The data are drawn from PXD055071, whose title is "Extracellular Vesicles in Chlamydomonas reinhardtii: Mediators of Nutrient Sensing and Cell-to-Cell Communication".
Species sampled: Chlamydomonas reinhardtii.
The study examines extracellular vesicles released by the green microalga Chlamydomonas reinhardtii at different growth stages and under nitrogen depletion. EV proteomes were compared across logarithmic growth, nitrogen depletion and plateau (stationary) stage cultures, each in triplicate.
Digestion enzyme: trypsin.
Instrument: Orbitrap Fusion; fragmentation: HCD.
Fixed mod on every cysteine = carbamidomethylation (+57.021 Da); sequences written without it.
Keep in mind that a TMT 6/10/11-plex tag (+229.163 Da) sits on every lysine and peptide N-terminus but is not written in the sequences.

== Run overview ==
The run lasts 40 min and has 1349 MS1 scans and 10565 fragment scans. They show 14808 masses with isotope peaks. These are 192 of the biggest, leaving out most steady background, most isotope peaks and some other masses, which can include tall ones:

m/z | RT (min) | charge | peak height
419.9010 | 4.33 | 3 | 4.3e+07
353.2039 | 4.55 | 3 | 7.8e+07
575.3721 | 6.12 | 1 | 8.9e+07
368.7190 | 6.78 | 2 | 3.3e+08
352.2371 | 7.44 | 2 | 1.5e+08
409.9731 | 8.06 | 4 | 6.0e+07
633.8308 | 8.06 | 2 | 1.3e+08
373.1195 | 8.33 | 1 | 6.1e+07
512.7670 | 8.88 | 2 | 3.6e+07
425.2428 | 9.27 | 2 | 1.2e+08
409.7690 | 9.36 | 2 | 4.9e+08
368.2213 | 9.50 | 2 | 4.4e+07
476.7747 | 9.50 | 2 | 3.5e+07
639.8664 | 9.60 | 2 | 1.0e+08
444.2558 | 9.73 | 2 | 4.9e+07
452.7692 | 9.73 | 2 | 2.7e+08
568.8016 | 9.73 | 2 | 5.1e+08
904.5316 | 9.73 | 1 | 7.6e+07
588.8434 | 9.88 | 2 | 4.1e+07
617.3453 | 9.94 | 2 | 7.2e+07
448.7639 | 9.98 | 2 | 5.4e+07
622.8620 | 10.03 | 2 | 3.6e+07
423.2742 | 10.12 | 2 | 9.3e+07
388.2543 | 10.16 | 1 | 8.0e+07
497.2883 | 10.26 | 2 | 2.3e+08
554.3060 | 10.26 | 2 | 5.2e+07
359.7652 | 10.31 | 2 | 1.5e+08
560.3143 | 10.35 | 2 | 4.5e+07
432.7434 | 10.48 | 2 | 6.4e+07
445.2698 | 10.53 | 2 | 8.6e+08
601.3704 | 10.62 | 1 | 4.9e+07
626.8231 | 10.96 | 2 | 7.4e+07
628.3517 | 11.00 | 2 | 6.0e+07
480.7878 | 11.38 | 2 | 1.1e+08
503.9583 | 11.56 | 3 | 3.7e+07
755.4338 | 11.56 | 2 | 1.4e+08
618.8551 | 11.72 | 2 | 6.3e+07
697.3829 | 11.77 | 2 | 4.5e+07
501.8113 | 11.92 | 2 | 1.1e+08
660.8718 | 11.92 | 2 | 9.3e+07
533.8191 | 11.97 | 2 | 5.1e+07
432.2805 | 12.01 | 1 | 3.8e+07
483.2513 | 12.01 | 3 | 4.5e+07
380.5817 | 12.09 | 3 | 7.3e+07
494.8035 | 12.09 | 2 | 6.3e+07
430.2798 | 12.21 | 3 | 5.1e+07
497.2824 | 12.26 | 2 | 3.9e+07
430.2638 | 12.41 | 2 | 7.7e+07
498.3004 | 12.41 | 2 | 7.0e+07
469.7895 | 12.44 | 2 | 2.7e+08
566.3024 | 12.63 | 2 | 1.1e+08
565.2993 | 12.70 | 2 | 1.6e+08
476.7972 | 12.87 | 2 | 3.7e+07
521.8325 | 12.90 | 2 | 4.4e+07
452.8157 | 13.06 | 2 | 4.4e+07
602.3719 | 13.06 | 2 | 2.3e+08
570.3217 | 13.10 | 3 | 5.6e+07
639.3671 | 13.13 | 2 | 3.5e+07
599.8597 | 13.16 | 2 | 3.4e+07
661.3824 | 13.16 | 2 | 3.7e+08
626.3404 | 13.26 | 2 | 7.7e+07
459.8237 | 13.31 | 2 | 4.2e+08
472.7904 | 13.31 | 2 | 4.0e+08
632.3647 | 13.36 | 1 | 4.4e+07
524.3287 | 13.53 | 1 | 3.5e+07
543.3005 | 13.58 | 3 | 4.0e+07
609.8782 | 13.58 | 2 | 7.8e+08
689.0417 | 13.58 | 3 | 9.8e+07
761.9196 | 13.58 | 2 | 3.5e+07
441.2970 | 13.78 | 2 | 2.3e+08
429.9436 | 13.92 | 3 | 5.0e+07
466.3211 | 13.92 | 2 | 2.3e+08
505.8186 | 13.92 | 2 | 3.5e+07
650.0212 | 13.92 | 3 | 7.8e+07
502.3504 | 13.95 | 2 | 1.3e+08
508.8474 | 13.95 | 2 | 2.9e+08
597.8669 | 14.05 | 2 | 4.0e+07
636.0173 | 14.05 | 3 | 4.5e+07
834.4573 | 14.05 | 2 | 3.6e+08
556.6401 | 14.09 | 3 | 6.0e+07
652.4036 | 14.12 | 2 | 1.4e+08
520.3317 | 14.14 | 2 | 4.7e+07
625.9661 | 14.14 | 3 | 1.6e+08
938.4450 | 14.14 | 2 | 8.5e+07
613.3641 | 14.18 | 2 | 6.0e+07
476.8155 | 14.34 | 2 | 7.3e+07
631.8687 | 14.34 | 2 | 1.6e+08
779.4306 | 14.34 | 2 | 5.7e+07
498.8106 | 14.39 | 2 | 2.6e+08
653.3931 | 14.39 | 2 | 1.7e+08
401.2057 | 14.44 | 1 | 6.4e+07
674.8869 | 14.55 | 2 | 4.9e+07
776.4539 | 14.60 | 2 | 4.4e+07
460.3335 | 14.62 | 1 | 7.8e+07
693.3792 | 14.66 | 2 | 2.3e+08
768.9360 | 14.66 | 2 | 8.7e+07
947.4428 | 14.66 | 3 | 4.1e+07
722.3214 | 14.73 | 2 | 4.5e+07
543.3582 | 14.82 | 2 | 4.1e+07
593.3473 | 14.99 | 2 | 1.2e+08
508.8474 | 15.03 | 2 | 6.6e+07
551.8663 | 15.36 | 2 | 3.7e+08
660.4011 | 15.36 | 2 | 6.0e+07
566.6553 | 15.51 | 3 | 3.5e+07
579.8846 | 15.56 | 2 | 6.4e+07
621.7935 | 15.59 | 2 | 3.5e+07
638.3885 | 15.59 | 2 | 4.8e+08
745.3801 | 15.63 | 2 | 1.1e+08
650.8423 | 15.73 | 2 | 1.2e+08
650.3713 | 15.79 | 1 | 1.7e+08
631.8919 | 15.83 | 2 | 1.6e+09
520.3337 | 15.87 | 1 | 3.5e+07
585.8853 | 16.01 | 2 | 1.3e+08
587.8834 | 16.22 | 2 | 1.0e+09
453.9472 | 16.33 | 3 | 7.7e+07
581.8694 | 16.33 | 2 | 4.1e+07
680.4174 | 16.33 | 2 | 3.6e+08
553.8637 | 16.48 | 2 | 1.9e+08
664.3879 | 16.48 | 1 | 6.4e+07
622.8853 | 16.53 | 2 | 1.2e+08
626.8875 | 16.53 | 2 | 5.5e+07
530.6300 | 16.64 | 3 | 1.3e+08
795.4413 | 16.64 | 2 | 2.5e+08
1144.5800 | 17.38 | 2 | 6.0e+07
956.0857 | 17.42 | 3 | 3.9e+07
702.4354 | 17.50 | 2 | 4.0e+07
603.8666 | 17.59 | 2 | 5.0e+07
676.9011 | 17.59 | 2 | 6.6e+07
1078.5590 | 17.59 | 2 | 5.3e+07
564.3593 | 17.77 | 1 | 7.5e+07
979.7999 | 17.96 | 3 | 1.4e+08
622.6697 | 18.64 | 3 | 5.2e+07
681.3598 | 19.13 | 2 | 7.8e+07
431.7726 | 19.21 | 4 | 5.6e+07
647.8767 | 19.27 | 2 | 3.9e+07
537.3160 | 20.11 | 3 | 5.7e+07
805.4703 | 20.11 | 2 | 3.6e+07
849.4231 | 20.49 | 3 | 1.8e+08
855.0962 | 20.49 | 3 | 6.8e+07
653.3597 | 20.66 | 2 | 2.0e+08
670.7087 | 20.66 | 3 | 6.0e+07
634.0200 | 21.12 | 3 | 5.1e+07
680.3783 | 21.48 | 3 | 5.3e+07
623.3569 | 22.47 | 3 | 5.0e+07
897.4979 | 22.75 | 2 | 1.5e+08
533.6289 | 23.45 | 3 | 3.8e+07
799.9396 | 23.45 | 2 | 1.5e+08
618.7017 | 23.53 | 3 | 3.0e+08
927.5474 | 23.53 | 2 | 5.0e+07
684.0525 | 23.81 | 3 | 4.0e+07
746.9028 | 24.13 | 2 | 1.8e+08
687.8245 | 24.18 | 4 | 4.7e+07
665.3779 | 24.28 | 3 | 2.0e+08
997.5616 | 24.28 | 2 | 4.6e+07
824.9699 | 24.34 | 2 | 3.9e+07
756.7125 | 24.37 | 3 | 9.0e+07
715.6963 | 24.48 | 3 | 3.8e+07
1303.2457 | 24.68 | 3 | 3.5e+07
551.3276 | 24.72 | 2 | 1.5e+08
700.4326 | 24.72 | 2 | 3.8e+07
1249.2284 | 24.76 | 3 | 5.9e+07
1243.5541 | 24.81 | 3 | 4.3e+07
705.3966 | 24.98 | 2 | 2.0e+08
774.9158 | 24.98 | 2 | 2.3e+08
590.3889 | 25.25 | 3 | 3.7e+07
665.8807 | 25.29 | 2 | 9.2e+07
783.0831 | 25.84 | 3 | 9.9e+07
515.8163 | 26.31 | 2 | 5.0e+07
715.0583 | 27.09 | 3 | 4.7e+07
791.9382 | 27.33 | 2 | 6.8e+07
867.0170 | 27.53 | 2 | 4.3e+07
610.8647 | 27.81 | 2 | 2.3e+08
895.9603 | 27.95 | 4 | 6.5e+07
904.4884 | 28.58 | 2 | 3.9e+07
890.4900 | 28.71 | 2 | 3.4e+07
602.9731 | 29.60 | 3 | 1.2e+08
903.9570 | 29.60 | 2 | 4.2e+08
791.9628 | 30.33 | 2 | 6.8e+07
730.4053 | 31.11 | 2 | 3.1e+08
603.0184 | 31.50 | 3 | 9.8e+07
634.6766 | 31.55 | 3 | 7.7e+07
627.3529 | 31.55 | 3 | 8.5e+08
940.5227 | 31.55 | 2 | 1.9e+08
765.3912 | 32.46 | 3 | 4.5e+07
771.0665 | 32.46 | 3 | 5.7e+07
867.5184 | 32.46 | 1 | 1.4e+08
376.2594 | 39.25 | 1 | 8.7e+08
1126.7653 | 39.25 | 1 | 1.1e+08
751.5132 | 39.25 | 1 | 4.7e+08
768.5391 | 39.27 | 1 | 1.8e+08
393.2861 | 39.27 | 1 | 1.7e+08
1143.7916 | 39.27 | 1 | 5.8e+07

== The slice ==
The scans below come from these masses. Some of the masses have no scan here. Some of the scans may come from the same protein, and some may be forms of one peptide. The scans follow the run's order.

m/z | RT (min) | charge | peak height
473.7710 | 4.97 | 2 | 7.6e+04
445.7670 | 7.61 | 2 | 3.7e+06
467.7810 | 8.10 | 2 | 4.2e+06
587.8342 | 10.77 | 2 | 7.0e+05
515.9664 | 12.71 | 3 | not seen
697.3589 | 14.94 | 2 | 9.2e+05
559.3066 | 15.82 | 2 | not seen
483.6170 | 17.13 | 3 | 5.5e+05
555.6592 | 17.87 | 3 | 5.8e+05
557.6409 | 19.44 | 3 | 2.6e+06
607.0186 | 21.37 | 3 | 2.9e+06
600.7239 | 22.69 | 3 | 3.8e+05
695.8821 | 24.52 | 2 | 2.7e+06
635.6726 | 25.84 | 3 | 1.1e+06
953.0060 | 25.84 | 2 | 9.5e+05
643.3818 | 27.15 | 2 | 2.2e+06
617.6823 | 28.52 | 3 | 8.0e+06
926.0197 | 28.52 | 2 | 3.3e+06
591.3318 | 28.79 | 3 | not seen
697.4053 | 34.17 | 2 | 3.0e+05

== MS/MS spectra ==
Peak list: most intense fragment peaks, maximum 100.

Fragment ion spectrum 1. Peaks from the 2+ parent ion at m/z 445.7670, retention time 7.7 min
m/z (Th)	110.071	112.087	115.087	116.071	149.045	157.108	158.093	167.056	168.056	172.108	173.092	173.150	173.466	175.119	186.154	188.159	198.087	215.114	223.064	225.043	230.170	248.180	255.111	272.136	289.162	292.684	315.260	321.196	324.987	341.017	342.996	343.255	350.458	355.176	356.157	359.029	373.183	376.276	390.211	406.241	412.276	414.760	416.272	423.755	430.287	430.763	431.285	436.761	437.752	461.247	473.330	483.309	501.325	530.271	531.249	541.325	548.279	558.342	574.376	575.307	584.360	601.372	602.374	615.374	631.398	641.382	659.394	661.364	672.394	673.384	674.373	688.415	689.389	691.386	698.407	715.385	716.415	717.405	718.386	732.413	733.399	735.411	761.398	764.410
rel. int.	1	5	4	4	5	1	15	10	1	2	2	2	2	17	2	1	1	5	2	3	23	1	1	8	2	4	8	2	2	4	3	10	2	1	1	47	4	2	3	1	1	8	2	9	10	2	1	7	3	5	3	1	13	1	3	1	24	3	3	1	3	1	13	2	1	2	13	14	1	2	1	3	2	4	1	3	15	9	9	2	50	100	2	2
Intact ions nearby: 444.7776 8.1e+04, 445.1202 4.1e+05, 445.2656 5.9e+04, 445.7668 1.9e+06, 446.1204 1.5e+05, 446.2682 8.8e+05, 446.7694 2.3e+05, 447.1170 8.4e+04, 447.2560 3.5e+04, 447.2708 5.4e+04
Candidate sequences:
- LSATGGR, 90%
Source protein: 1,3-beta-glucan synthase (CHLRE_13g574900v5, A0A2K3CZX6)
Explained peaks:
112.087 imm R-NH3
157.108 y1-H2O
158.093 y1-NH3
175.119 y1
215.114 y2-NH3
230.170 intact tag
272.136 y3-NH3
289.162 y3
315.260 a1
343.255 b1
373.183 y4-NH3
390.211 y4
412.276 b2-H2O
430.287 b2
436.761 p-H2O++
461.247 y5
473.330 a3
483.309 b3-H2O
501.325 b3
530.271 y6-H2O
531.249 y6-NH3
548.279 y6
574.376 a4
584.360 b4-H2O
602.374 b4
631.398 a5
641.382 b5-H2O
659.394 b5
698.407 b6-H2O
716.415 b6

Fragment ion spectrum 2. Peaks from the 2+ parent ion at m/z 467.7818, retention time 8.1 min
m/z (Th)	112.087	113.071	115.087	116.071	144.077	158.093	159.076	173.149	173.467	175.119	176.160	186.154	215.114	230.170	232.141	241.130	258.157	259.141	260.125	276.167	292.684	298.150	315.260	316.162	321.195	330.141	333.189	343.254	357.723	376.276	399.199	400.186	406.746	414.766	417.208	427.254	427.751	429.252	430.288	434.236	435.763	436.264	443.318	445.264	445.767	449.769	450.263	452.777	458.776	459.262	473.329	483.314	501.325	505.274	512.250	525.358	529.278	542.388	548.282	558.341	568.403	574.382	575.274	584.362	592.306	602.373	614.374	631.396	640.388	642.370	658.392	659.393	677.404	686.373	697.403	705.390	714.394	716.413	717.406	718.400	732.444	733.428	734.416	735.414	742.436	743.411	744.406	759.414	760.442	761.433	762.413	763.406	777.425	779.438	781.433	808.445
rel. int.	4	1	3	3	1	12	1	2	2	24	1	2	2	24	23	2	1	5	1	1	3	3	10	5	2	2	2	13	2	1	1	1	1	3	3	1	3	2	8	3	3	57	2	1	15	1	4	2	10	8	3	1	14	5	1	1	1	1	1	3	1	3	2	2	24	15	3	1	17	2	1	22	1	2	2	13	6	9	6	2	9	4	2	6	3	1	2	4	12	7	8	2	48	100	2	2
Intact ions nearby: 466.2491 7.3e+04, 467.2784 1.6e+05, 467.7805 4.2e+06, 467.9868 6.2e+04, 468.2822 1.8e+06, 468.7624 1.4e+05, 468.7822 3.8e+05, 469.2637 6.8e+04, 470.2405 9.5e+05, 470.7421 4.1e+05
Candidate sequences:
- LSATGTR, 90%
Source protein: 1,3-beta-glucan synthase (CHLRE_13g574900v5, A0A2K3CZX6)
Explained peaks:
112.087 imm R-NH3
158.093 y1-NH3
175.119 y1
230.170 intact tag
258.157 y2-H2O
259.141 y2-NH3
260.125 int. SAT
276.167 y2
315.260 a1
316.162 y3-NH3
333.189 y3
343.254 b1
417.208 y4-NH3
430.288 b2
434.236 y4
458.776 p-H2O++
473.329 a3
483.314 b3-H2O
501.325 b3
505.274 y5
574.382 a4
575.274 y6-NH3
584.362 b4-H2O
592.306 y6
602.373 b4
631.396 a5
659.393 b5
732.444 a6
742.436 b6-H2O
760.442 b6

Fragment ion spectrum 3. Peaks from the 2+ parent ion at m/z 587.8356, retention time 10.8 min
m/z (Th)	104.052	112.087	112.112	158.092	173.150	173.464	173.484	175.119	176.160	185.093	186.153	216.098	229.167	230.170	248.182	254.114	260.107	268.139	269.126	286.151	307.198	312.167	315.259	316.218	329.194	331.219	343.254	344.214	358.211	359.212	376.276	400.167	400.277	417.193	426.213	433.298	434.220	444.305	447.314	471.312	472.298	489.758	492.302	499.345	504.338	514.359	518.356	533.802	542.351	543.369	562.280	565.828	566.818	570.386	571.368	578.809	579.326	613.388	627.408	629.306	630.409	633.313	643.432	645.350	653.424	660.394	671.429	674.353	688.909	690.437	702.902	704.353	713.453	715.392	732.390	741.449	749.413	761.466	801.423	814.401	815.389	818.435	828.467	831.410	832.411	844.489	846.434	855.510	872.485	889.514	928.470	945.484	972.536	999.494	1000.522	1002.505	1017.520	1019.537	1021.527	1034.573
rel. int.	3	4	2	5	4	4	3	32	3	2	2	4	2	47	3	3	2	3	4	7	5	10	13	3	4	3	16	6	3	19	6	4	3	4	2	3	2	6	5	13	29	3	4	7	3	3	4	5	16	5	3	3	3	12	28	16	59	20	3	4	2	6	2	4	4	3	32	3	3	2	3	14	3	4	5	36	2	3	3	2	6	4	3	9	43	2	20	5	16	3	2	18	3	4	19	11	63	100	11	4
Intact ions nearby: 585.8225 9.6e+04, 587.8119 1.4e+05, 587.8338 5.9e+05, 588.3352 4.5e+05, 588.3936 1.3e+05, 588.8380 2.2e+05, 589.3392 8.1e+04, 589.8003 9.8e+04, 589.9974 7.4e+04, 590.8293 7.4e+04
Candidate sequences:
- IQAAQMQR, 90%
Source protein: 1,3-beta-glucan synthase (CHLRE_13g574900v5, A0A2K3CZX6)
Explained peaks:
104.052 imm M
112.087 imm R-NH3
158.092 y1-NH3
175.119 y1
230.170 intact tag
286.151 y2-NH3
315.259 a1
343.254 b1
417.193 y3-NH3
434.220 y3
471.312 b2
514.359 a3
542.351 b3
562.280 y4
579.326 p-NH3++
613.388 b4
633.313 y5
704.353 y6
713.453 a5
741.449 b5
815.389 y7-NH3
832.411 y7
844.489 a6
872.485 b6

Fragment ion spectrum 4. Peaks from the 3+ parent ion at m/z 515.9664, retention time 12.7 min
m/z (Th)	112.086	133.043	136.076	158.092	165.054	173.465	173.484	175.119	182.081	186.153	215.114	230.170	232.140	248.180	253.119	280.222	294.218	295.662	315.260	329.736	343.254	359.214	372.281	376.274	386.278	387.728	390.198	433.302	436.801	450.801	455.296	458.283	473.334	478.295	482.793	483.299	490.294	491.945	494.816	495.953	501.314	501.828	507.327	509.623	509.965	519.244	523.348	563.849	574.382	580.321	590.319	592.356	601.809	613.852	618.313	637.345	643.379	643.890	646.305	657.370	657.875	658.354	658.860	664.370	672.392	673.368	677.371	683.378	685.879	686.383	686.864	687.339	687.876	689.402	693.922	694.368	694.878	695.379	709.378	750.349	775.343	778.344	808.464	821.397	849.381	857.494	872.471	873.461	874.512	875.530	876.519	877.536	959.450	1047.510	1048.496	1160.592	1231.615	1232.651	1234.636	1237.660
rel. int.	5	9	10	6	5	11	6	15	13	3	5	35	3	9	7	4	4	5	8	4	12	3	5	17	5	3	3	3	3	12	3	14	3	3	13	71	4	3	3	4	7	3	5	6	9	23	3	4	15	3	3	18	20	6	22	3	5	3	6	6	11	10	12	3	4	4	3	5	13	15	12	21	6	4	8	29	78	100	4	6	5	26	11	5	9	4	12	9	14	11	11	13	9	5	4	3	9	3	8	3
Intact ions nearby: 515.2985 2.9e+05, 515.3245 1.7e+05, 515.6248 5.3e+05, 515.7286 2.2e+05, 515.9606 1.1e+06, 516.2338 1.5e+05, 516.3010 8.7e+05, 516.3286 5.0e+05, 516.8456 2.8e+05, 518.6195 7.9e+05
Candidate sequences:
- KALEEPGMGR, 90%
Source protein: 4-hydroxy-4-methyl-2-oxoglutarate aldolase (CHLRE_13g578150v5, A0A2K3D0A3)
Explained peaks:
112.086 imm R-NH3
158.092 y1-NH3
175.119 y1
215.114 y2-NH3
230.170 intact tag
232.140 y2
294.218 b1++
329.736 b2++
386.278 b3++
450.801 b4++
509.965 p-H2O+++
563.849 b6++
592.356 b7++
646.305 y6
657.875 b8++
677.371 b9-H2O++
686.383 b9++
775.343 y7
959.450 y9

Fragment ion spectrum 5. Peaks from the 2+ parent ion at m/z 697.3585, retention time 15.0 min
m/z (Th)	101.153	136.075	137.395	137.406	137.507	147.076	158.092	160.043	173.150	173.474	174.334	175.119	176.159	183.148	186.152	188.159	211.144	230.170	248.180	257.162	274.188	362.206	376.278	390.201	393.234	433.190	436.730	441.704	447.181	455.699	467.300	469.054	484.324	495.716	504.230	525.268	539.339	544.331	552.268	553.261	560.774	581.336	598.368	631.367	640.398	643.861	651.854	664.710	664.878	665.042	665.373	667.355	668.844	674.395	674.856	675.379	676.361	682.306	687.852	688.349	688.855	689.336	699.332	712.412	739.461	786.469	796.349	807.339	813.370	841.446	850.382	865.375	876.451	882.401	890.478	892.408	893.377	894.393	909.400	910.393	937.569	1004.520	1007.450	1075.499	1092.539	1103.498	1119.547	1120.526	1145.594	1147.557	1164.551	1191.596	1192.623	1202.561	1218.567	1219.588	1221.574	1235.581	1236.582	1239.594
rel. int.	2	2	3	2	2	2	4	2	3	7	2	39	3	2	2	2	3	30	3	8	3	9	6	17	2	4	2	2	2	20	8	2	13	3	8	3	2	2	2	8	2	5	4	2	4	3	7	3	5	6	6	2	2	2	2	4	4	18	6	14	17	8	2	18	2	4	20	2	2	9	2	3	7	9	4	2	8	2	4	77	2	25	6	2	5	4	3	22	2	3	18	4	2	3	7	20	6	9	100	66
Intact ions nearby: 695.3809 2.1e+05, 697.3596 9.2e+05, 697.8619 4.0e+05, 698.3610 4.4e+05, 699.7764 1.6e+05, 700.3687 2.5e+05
Candidate sequences:
- CYENNPLVR, 99%
Source protein: 4-hydroxy-4-methyl-2-oxoglutarate aldolase (CHLRE_13g578150v5, A0A2K3D0A3)
Explained peaks:
136.075 imm Y
158.092 y1-NH3
175.119 y1
183.148 int. PL-CO
211.144 int. PL
230.170 intact tag
257.162 y2-NH3
274.188 y2
362.206 a1
390.201 b1
467.300 y4-NH3
484.324 y4
525.268 a2
553.261 b2
581.336 y5-NH3
598.368 y5
682.306 b3
688.349 p-H2O++
688.855 p-NH3++
712.412 y6
796.349 b4
841.446 y7
882.401 a5
893.377 b5-NH3
910.393 b5
1004.520 y8
1007.450 b6
1092.539 a7
1103.498 b7-NH3
1120.526 b7
1191.596 a8
1202.561 b8-NH3
1219.588 b8

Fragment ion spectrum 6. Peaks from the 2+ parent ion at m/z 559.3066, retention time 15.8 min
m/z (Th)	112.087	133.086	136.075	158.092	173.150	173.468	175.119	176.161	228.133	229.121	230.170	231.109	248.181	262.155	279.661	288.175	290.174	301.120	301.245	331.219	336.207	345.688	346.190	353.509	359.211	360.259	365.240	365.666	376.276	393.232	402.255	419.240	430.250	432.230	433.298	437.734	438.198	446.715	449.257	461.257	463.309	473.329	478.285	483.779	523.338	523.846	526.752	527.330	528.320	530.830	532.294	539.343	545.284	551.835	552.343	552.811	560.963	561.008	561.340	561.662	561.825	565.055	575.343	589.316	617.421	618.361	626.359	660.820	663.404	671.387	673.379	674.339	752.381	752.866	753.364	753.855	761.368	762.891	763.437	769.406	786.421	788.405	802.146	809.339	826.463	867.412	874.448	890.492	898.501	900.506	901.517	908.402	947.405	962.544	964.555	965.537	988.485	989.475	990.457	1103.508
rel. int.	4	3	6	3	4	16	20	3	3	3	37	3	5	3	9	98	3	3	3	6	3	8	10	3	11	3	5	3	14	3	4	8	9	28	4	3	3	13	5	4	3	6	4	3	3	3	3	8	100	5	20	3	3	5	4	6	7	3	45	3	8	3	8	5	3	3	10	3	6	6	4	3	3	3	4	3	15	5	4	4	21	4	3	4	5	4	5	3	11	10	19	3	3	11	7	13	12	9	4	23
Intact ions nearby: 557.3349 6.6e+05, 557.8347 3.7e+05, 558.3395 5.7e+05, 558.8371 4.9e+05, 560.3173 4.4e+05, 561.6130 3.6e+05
Candidate sequences: unassigned

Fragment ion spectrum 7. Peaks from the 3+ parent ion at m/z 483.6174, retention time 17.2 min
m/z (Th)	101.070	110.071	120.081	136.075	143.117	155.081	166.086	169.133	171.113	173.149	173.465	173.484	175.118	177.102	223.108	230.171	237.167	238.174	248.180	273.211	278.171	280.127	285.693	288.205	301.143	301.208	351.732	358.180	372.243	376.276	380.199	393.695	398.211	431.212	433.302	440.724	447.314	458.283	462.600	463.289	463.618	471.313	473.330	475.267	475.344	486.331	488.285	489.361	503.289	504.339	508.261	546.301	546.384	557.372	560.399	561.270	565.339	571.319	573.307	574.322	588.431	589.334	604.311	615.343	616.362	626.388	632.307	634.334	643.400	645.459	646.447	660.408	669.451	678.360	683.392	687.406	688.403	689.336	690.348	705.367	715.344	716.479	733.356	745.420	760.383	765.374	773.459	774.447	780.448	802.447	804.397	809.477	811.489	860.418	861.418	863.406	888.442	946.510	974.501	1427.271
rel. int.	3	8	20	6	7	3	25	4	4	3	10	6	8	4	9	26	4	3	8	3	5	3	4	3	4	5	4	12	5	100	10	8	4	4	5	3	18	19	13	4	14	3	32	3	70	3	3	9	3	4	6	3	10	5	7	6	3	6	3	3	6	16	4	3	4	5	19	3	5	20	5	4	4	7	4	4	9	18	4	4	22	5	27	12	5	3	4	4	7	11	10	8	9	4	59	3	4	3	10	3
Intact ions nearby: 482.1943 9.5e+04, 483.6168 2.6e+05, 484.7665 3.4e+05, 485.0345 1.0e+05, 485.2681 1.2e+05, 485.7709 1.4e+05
Candidate sequences:
- MMPGTGGLVK, 55%
- anything else, 45%
Source protein: Uncharacterized protein (CHLRE_06g271400v5, A8HVX7), if the peptide is right
Explained peaks:
230.171 intact tag
238.174 y2++
376.276 y1
475.344 y2
588.431 y3
645.459 y4
804.397 b6
861.418 b7
946.510 a8
974.501 b8

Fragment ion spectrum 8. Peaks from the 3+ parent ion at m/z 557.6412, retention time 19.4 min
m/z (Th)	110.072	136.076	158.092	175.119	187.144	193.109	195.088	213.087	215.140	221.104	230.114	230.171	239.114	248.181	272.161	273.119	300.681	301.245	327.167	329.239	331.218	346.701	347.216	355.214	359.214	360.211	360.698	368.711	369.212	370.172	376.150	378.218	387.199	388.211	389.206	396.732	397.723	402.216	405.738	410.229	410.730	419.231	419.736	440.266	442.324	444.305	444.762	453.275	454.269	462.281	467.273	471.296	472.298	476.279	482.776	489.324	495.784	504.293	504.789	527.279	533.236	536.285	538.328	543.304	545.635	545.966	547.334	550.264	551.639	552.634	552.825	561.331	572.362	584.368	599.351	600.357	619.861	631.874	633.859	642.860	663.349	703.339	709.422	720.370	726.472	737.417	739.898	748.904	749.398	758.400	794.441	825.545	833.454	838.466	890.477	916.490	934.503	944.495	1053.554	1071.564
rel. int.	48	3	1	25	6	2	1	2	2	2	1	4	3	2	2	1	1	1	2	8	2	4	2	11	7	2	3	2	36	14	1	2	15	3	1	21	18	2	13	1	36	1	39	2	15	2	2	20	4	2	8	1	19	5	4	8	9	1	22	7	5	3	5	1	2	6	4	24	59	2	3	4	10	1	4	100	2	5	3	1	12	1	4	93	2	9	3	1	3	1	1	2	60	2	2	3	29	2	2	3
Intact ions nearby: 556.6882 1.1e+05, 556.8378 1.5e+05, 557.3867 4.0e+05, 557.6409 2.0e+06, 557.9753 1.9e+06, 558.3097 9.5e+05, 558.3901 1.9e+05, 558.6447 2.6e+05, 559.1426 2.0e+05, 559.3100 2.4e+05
Candidate sequences:
- ELQHTLGIYPDR, 99%
Source protein: 1,3-beta-glucan synthase (CHLRE_13g574900v5, A0A2K3CZX6)
Explained peaks:
110.072 imm H
136.076 imm Y
158.092 y1-NH3
175.119 y1
187.144 int. TL-CO
213.087 int. PD
215.140 int. TL
221.104 int. HT-H2O
230.171 intact tag
239.114 int. HT
272.161 int. TLG
273.119 y2-NH3
331.218 a1
359.214 b1
360.211 b4-H2O++
360.698 b4-NH3++
369.212 b4++
370.172 y3-NH3
376.150 int. YPD
387.199 y3
410.730 b5-H2O++
419.736 b5++
444.305 a2
467.273 b6-H2O++
472.298 b2
476.279 b6++
495.784 b7-H2O++
504.789 b7++
527.279 y9-H2O++
533.236 y4-NH3
536.285 y9++
550.264 y4
551.639 p-H2O+++
561.331 b8++
572.362 a3
600.357 b3
633.859 b9-H2O++
642.860 b9++
663.349 y5
703.339 y6-NH3
709.422 a4
720.370 y6
737.417 b4
739.898 b11-H2O++
748.904 b11++
833.454 y7
838.466 b5
916.490 y8-H2O
934.503 y8
1053.554 y9-H2O
1071.564 y9

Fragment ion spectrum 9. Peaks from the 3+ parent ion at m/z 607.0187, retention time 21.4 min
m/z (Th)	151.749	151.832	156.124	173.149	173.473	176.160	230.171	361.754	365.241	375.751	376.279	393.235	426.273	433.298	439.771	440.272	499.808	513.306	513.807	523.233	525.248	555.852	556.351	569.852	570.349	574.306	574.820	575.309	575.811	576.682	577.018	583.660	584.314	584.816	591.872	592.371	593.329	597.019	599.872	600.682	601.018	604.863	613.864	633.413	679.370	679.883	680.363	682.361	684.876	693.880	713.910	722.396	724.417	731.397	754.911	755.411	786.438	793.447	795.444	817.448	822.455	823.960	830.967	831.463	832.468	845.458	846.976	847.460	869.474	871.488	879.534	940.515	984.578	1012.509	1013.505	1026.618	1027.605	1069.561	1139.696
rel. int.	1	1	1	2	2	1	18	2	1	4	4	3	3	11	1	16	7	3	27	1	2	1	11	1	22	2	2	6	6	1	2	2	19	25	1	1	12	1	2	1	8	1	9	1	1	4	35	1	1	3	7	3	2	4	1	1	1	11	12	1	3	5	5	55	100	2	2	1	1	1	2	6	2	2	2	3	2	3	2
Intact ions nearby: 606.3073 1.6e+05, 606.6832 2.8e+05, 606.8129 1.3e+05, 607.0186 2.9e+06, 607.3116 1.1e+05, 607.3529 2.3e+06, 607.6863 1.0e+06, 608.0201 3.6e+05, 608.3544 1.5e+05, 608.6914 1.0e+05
Candidate sequences:
- YKEFISCGK, 99%
Source protein: 1,3-beta-glucan synthase (CHLRE_13g574900v5, A0A2K3CZX6)
Explained peaks:
230.171 intact tag
365.241 a1
375.751 b2++
376.279 y1
393.235 b1
433.298 y2
440.272 b3++
513.807 b4++
570.349 b5++
593.329 y3
601.018 p-H2O+++
604.863 b6-H2O++
613.864 b6++
680.363 y4
684.876 b7-H2O++
693.880 b7++
713.910 y8++
722.396 b8++
793.447 y5
879.534 b3
940.515 y6
1069.561 y7
1139.696 b5

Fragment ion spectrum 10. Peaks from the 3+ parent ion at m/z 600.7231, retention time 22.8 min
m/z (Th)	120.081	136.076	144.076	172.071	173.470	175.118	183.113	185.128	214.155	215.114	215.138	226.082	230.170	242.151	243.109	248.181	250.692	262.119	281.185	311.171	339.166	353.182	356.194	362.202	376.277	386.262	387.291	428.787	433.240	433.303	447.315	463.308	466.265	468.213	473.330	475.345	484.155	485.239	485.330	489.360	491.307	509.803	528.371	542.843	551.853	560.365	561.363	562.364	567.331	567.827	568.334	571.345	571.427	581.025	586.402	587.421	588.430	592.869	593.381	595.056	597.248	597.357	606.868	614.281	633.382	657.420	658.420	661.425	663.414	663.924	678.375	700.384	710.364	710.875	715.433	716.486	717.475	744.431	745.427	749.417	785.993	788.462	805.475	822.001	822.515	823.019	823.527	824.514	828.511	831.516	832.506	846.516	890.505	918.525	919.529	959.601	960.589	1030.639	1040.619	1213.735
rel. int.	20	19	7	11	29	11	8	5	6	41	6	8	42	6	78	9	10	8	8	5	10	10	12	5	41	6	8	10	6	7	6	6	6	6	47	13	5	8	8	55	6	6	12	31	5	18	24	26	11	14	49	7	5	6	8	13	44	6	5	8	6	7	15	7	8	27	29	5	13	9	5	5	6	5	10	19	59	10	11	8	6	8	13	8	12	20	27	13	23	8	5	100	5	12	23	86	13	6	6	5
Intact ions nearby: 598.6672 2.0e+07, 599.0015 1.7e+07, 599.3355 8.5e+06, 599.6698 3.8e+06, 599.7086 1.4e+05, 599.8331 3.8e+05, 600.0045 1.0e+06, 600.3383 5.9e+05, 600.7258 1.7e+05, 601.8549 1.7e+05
Candidate sequences:
- KPTALDGALVK, 90%
Source protein: Flagellar radial spoke protein 1 (RSP1, Q27YU0)
Explained peaks:
230.170 intact tag
376.277 y1
428.787 b4++
475.345 y2
485.330 b5++
542.843 b6++
588.430 y3
606.868 b8++
663.414 b9++
716.486 y5
831.516 y6
1213.735 y10

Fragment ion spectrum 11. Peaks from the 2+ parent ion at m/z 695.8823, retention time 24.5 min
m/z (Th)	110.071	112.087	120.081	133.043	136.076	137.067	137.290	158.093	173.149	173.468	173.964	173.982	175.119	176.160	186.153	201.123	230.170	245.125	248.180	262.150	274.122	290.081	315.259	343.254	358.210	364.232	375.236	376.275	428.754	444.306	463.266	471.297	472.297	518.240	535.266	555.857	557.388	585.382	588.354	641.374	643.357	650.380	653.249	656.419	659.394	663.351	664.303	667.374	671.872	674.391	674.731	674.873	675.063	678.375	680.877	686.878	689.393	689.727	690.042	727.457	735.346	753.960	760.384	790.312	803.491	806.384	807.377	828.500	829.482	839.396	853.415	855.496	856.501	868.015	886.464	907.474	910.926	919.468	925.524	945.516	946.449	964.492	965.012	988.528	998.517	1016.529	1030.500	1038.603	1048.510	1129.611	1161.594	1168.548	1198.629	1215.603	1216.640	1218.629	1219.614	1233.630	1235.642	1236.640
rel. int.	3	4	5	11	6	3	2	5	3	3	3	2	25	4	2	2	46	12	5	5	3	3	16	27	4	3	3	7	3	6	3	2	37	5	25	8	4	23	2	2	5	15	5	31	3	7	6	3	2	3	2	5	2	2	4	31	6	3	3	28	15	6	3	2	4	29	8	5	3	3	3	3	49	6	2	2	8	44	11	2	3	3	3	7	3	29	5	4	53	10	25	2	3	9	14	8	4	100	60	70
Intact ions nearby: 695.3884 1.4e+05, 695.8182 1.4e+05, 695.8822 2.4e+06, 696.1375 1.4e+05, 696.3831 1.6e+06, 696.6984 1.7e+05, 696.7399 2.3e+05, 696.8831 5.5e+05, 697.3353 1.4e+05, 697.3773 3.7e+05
Candidate sequences:
- LELAAECLSR, 99%
Source protein: Coatomer subunit beta' (CHLRE_02g118500v5, A8JGS8)
Explained peaks:
112.087 imm R-NH3
133.043 imm C(cam)
158.093 y1-NH3
175.119 y1
201.123 int. LS
230.170 intact tag
245.125 y2-NH3
262.150 y2
274.122 int. CL
290.081 int. EC
315.259 a1
343.254 b1
358.210 y3-NH3
375.236 y3
444.306 a2
472.297 b2
518.240 y4-NH3
535.266 y4
557.388 a3
585.382 b3
656.419 b4
664.303 y5
686.878 p-H2O++
727.457 b5
735.346 y6
806.384 y7
828.500 a6
856.501 b6
919.468 y8
988.528 a7
998.517 b7-H2O
1016.529 b7
1030.500 y9-H2O
1048.510 y9
1129.611 b8
1198.629 b9-H2O
1216.640 b9

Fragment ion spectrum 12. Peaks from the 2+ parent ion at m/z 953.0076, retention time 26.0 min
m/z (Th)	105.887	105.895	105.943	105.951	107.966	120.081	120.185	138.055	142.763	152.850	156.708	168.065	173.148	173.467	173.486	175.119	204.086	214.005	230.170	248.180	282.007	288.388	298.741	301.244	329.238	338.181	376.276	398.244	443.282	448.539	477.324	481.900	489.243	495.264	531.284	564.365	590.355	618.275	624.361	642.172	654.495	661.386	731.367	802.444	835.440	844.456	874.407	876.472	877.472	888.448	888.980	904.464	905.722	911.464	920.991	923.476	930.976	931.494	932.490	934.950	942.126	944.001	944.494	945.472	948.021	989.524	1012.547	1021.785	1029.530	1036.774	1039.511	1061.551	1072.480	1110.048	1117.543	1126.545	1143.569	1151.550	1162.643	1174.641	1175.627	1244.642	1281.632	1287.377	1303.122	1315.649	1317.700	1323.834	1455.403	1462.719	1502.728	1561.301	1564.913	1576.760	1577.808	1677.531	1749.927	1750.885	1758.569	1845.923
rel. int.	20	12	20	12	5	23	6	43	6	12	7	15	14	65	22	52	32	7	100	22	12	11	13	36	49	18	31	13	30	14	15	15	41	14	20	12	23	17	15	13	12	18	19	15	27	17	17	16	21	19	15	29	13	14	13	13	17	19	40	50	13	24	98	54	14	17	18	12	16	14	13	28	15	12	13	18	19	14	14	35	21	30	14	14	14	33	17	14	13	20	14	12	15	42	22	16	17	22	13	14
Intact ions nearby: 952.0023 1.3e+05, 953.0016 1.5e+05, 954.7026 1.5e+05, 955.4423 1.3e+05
Candidate sequences:
- VNFATNNALLENAER, 99%
Source protein: 1,3-beta-glucan synthase (CHLRE_13g574900v5, A0A2K3CZX6)
Explained peaks:
120.081 imm F
175.119 y1
230.170 intact tag
301.244 a1
329.238 b1
443.282 b2
489.243 y4
590.355 b3
618.275 y5
661.386 b4
731.367 y6
844.456 y7
876.472 b6
944.001 p-H2O++
944.494 p-NH3++
1029.530 y9
1061.551 b8
1126.545 y10-NH3
1143.569 y10
1174.641 b9
1244.642 y11
1315.649 y12
1462.719 y13
1576.760 y14

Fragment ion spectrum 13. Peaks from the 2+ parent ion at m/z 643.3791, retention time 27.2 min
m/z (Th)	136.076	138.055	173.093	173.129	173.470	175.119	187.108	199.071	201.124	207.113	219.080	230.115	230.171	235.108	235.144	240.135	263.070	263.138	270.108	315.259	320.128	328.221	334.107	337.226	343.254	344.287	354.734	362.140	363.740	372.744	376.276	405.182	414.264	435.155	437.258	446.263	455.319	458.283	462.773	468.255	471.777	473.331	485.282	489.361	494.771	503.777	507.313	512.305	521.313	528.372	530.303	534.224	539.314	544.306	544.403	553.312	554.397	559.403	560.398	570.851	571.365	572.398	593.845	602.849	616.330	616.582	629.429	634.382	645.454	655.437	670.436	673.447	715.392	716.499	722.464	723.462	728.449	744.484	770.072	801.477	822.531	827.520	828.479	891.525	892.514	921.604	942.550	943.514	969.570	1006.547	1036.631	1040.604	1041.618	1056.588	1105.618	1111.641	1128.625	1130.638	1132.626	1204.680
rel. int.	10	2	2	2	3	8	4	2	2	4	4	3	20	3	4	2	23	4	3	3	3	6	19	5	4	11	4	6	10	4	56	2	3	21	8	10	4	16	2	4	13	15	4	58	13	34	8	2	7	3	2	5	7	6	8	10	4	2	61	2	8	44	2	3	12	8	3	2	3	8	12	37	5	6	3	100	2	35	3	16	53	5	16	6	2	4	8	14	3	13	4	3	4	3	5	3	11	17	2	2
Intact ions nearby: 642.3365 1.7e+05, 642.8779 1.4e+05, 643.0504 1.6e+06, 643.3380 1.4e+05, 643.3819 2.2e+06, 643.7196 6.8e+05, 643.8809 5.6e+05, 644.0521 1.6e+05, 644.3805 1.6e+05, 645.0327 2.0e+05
Candidate sequences:
- LDIVMPAAAR, 90%
Source protein: 1,3-beta-glucan synthase (CHLRE_13g574900v5, A0A2K3CZX6)
Explained peaks:
175.119 y1
230.171 intact tag
315.259 a1
343.254 b1
458.283 b2
468.255 y5-NH3
485.282 y5
571.365 b3
616.330 y6
634.382 p-H2O++
670.436 b4
715.392 y7
801.477 b5
828.479 y8
943.514 y9
969.570 b7
1040.604 b8
1111.641 b9

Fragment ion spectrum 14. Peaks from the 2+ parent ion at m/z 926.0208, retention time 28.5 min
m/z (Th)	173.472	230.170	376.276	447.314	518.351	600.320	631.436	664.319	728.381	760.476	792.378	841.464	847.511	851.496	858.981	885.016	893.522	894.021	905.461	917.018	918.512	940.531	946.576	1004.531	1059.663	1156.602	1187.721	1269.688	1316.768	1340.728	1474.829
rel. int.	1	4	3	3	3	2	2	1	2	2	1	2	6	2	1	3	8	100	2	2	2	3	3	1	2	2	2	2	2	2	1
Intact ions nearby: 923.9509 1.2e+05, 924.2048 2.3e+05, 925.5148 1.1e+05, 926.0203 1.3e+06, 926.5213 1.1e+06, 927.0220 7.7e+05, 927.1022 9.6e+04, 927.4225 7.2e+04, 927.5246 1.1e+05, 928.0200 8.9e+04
Candidate sequences:
- M[Oxidation]GTEQLVSELAAK, 99%
Source protein: Uncharacterized protein (CHLRE_07g351050v5, A0A2K3DLC5)
Explained peaks:
230.170 intact tag
376.276 y1
447.314 y2
518.351 y3
600.320 b4-CH4SO
631.436 y4
664.319 b4
728.381 b5-CH4SO
760.476 y5
792.378 b5
841.464 b6-CH4SO
847.511 y6
894.021 p-CH4SO++
905.461 b6
917.018 p-H2O++
940.531 b7-CH4SO
946.576 y7
1004.531 b7
1059.663 y8
1156.602 b9-CH4SO
1187.721 y9
1269.688 b10-CH4SO
1316.768 y10
1340.728 b11-CH4SO
1474.829 y12

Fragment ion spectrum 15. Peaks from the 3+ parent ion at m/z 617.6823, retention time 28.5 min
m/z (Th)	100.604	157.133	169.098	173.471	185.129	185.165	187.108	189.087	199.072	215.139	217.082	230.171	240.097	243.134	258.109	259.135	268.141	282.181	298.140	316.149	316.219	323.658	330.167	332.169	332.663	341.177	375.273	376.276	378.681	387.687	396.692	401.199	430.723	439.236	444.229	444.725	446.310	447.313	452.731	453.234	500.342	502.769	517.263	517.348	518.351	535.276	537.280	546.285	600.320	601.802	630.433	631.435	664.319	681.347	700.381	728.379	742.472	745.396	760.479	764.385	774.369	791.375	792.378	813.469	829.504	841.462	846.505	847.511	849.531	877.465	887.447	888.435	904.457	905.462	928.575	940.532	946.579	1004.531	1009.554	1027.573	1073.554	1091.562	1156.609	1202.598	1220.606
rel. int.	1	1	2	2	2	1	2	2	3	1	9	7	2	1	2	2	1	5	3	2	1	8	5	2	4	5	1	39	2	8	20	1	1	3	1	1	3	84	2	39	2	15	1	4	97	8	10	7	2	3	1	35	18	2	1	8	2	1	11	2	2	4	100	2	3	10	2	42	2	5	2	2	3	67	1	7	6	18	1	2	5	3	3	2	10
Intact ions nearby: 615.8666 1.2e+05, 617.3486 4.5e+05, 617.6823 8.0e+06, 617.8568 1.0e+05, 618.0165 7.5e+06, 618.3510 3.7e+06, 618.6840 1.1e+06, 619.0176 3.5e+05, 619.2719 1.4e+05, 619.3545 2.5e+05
The same neutral mass as scan 14, in a different charge state and at about the same time. The peaks in common include scan 14's b7, y1, y2, y3, y4, y5, y6 and y7.
Candidate sequences:
- M[Oxidation]GTEQLVSELAAK, 99%
Source protein: Uncharacterized protein (CHLRE_07g351050v5, A0A2K3DLC5)
Explained peaks:
157.133 int. LA-CO
169.098 int. VS-H2O
185.129 int. LA
187.108 int. VS
189.087 int. SE-CO
199.072 int. SE-H2O
215.139 int. EL-CO
217.082 int. SE
230.171 intact tag
240.097 int. EQ-H2O
243.134 int. EL
258.109 int. EQ
298.140 int. VSE-H2O
316.149 int. VSE
316.219 y4++
330.167 int. SEL
376.276 y1
447.313 y2
500.342 y3-H2O
517.263 b3-H2O
518.351 y3
535.276 b3
600.320 b4-CH4SO
631.435 y4
664.319 b4
728.379 b5-CH4SO
742.472 y5-H2O
760.479 y5
764.385 a5
774.369 b5-H2O
792.378 b5
829.504 y6-H2O
841.462 b6-CH4SO
847.511 y6
877.465 a6
887.447 b6-H2O
888.435 b6-NH3
905.462 b6
928.575 y7-H2O
940.532 b7-CH4SO
946.579 y7
1004.531 b7
1073.554 b8-H2O
1091.562 b8
1156.609 b9-CH4SO
1202.598 b9-H2O
1220.606 b9

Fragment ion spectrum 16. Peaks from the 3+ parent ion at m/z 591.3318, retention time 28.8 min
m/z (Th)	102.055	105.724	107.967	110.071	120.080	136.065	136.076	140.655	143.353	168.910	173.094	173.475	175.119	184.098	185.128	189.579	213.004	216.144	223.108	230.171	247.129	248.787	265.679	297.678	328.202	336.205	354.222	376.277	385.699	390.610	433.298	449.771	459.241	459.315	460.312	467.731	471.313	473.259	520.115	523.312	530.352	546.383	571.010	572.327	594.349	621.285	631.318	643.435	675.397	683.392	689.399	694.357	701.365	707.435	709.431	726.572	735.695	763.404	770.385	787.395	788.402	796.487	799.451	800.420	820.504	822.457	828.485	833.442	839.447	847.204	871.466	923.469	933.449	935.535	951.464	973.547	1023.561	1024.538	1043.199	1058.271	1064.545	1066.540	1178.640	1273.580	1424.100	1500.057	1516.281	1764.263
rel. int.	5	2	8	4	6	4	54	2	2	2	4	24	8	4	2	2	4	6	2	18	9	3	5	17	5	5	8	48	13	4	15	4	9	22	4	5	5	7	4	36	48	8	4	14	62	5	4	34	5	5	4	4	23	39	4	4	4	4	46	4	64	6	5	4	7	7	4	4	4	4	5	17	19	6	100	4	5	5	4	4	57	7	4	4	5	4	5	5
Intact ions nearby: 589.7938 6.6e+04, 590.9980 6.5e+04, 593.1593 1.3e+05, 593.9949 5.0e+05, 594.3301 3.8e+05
Candidate sequences:
- NDLESYIIAM[Oxidation]K isolated at M+1, 99%
Source protein: Uncharacterized protein (CHLRE_10g439900v5, A0A2K3DAF7)
Explained peaks:
102.055 imm E
136.076 imm Y
185.128 int. IA
230.171 intact tag
265.679 y3-CH4SO++
297.678 y3++
354.222 y4++
376.277 y1
459.241 b2
459.315 y2-CH4SO
523.312 y2
530.352 y3-CH4SO
572.327 b3
594.349 y3
643.435 y4-CH4SO
701.365 b4
707.435 y4
770.385 b5-H2O
788.402 b5
820.504 y5
923.469 a6
933.449 b6-H2O
951.464 b6
1064.545 b7

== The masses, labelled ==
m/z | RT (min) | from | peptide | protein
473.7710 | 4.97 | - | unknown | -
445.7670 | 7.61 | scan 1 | LSATGGR | 1,3-beta-glucan synthase (A0A2K3CZX6)
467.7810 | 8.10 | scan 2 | LSATGTR | 1,3-beta-glucan synthase (A0A2K3CZX6)
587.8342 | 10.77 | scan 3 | IQAAQMQR | 1,3-beta-glucan synthase (A0A2K3CZX6)
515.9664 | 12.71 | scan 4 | KALEEPGMGR | 4-hydroxy-4-methyl-2-oxoglutarate aldolase (A0A2K3D0A3)
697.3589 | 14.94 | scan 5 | CYENNPLVR | 4-hydroxy-4-methyl-2-oxoglutarate aldolase (A0A2K3D0A3)
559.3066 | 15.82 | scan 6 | unknown | -
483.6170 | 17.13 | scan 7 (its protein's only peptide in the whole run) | MMPGTGGLVK (uncertain) | Uncharacterized protein (A8HVX7), if the peptide is right (rests on one peptide)
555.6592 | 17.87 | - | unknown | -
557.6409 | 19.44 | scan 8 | ELQHTLGIYPDR | 1,3-beta-glucan synthase (A0A2K3CZX6)
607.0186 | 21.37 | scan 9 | YKEFISCGK | 1,3-beta-glucan synthase (A0A2K3CZX6)
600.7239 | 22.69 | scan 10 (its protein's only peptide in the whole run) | KPTALDGALVK | RSP1 (rests on one peptide)
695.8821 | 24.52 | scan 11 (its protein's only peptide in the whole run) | LELAAECLSR | Coatomer subunit beta' (A8JGS8) (rests on one peptide)
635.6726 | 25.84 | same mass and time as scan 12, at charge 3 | VNFATNNALLENAER | 1,3-beta-glucan synthase (A0A2K3CZX6)
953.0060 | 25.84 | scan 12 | VNFATNNALLENAER | 1,3-beta-glucan synthase (A0A2K3CZX6)
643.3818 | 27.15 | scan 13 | LDIVMPAAAR | 1,3-beta-glucan synthase (A0A2K3CZX6)
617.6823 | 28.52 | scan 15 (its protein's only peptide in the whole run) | M[Oxidation]GTEQLVSELAAK | Uncharacterized protein (A0A2K3DLC5) (rests on one peptide)
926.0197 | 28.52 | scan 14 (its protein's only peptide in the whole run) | M[Oxidation]GTEQLVSELAAK | Uncharacterized protein (A0A2K3DLC5) (rests on one peptide)
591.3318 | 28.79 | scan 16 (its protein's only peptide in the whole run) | NDLESYIIAM[Oxidation]K isolated at M+1 | Uncharacterized protein (A0A2K3DAF7) (rests on one peptide)
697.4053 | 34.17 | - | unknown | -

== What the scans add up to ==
- Scans 1, 2, 3, 8, 9, 12 and 13: 7 peptides of 1,3-beta-glucan synthase (CHLRE_13g574900v5, A0A2K3CZX6). These scans cover residues 155-169, 452-463, 1180-1187, 1672-1685, 3046-3054 and 3359-3368 of its 3592 residues.
- Scans 4 and 5: 2 peptides of 4-hydroxy-4-methyl-2-oxoglutarate aldolase (CHLRE_13g578150v5, A0A2K3D0A3). These scans cover residues 63-81 of its 182 residues.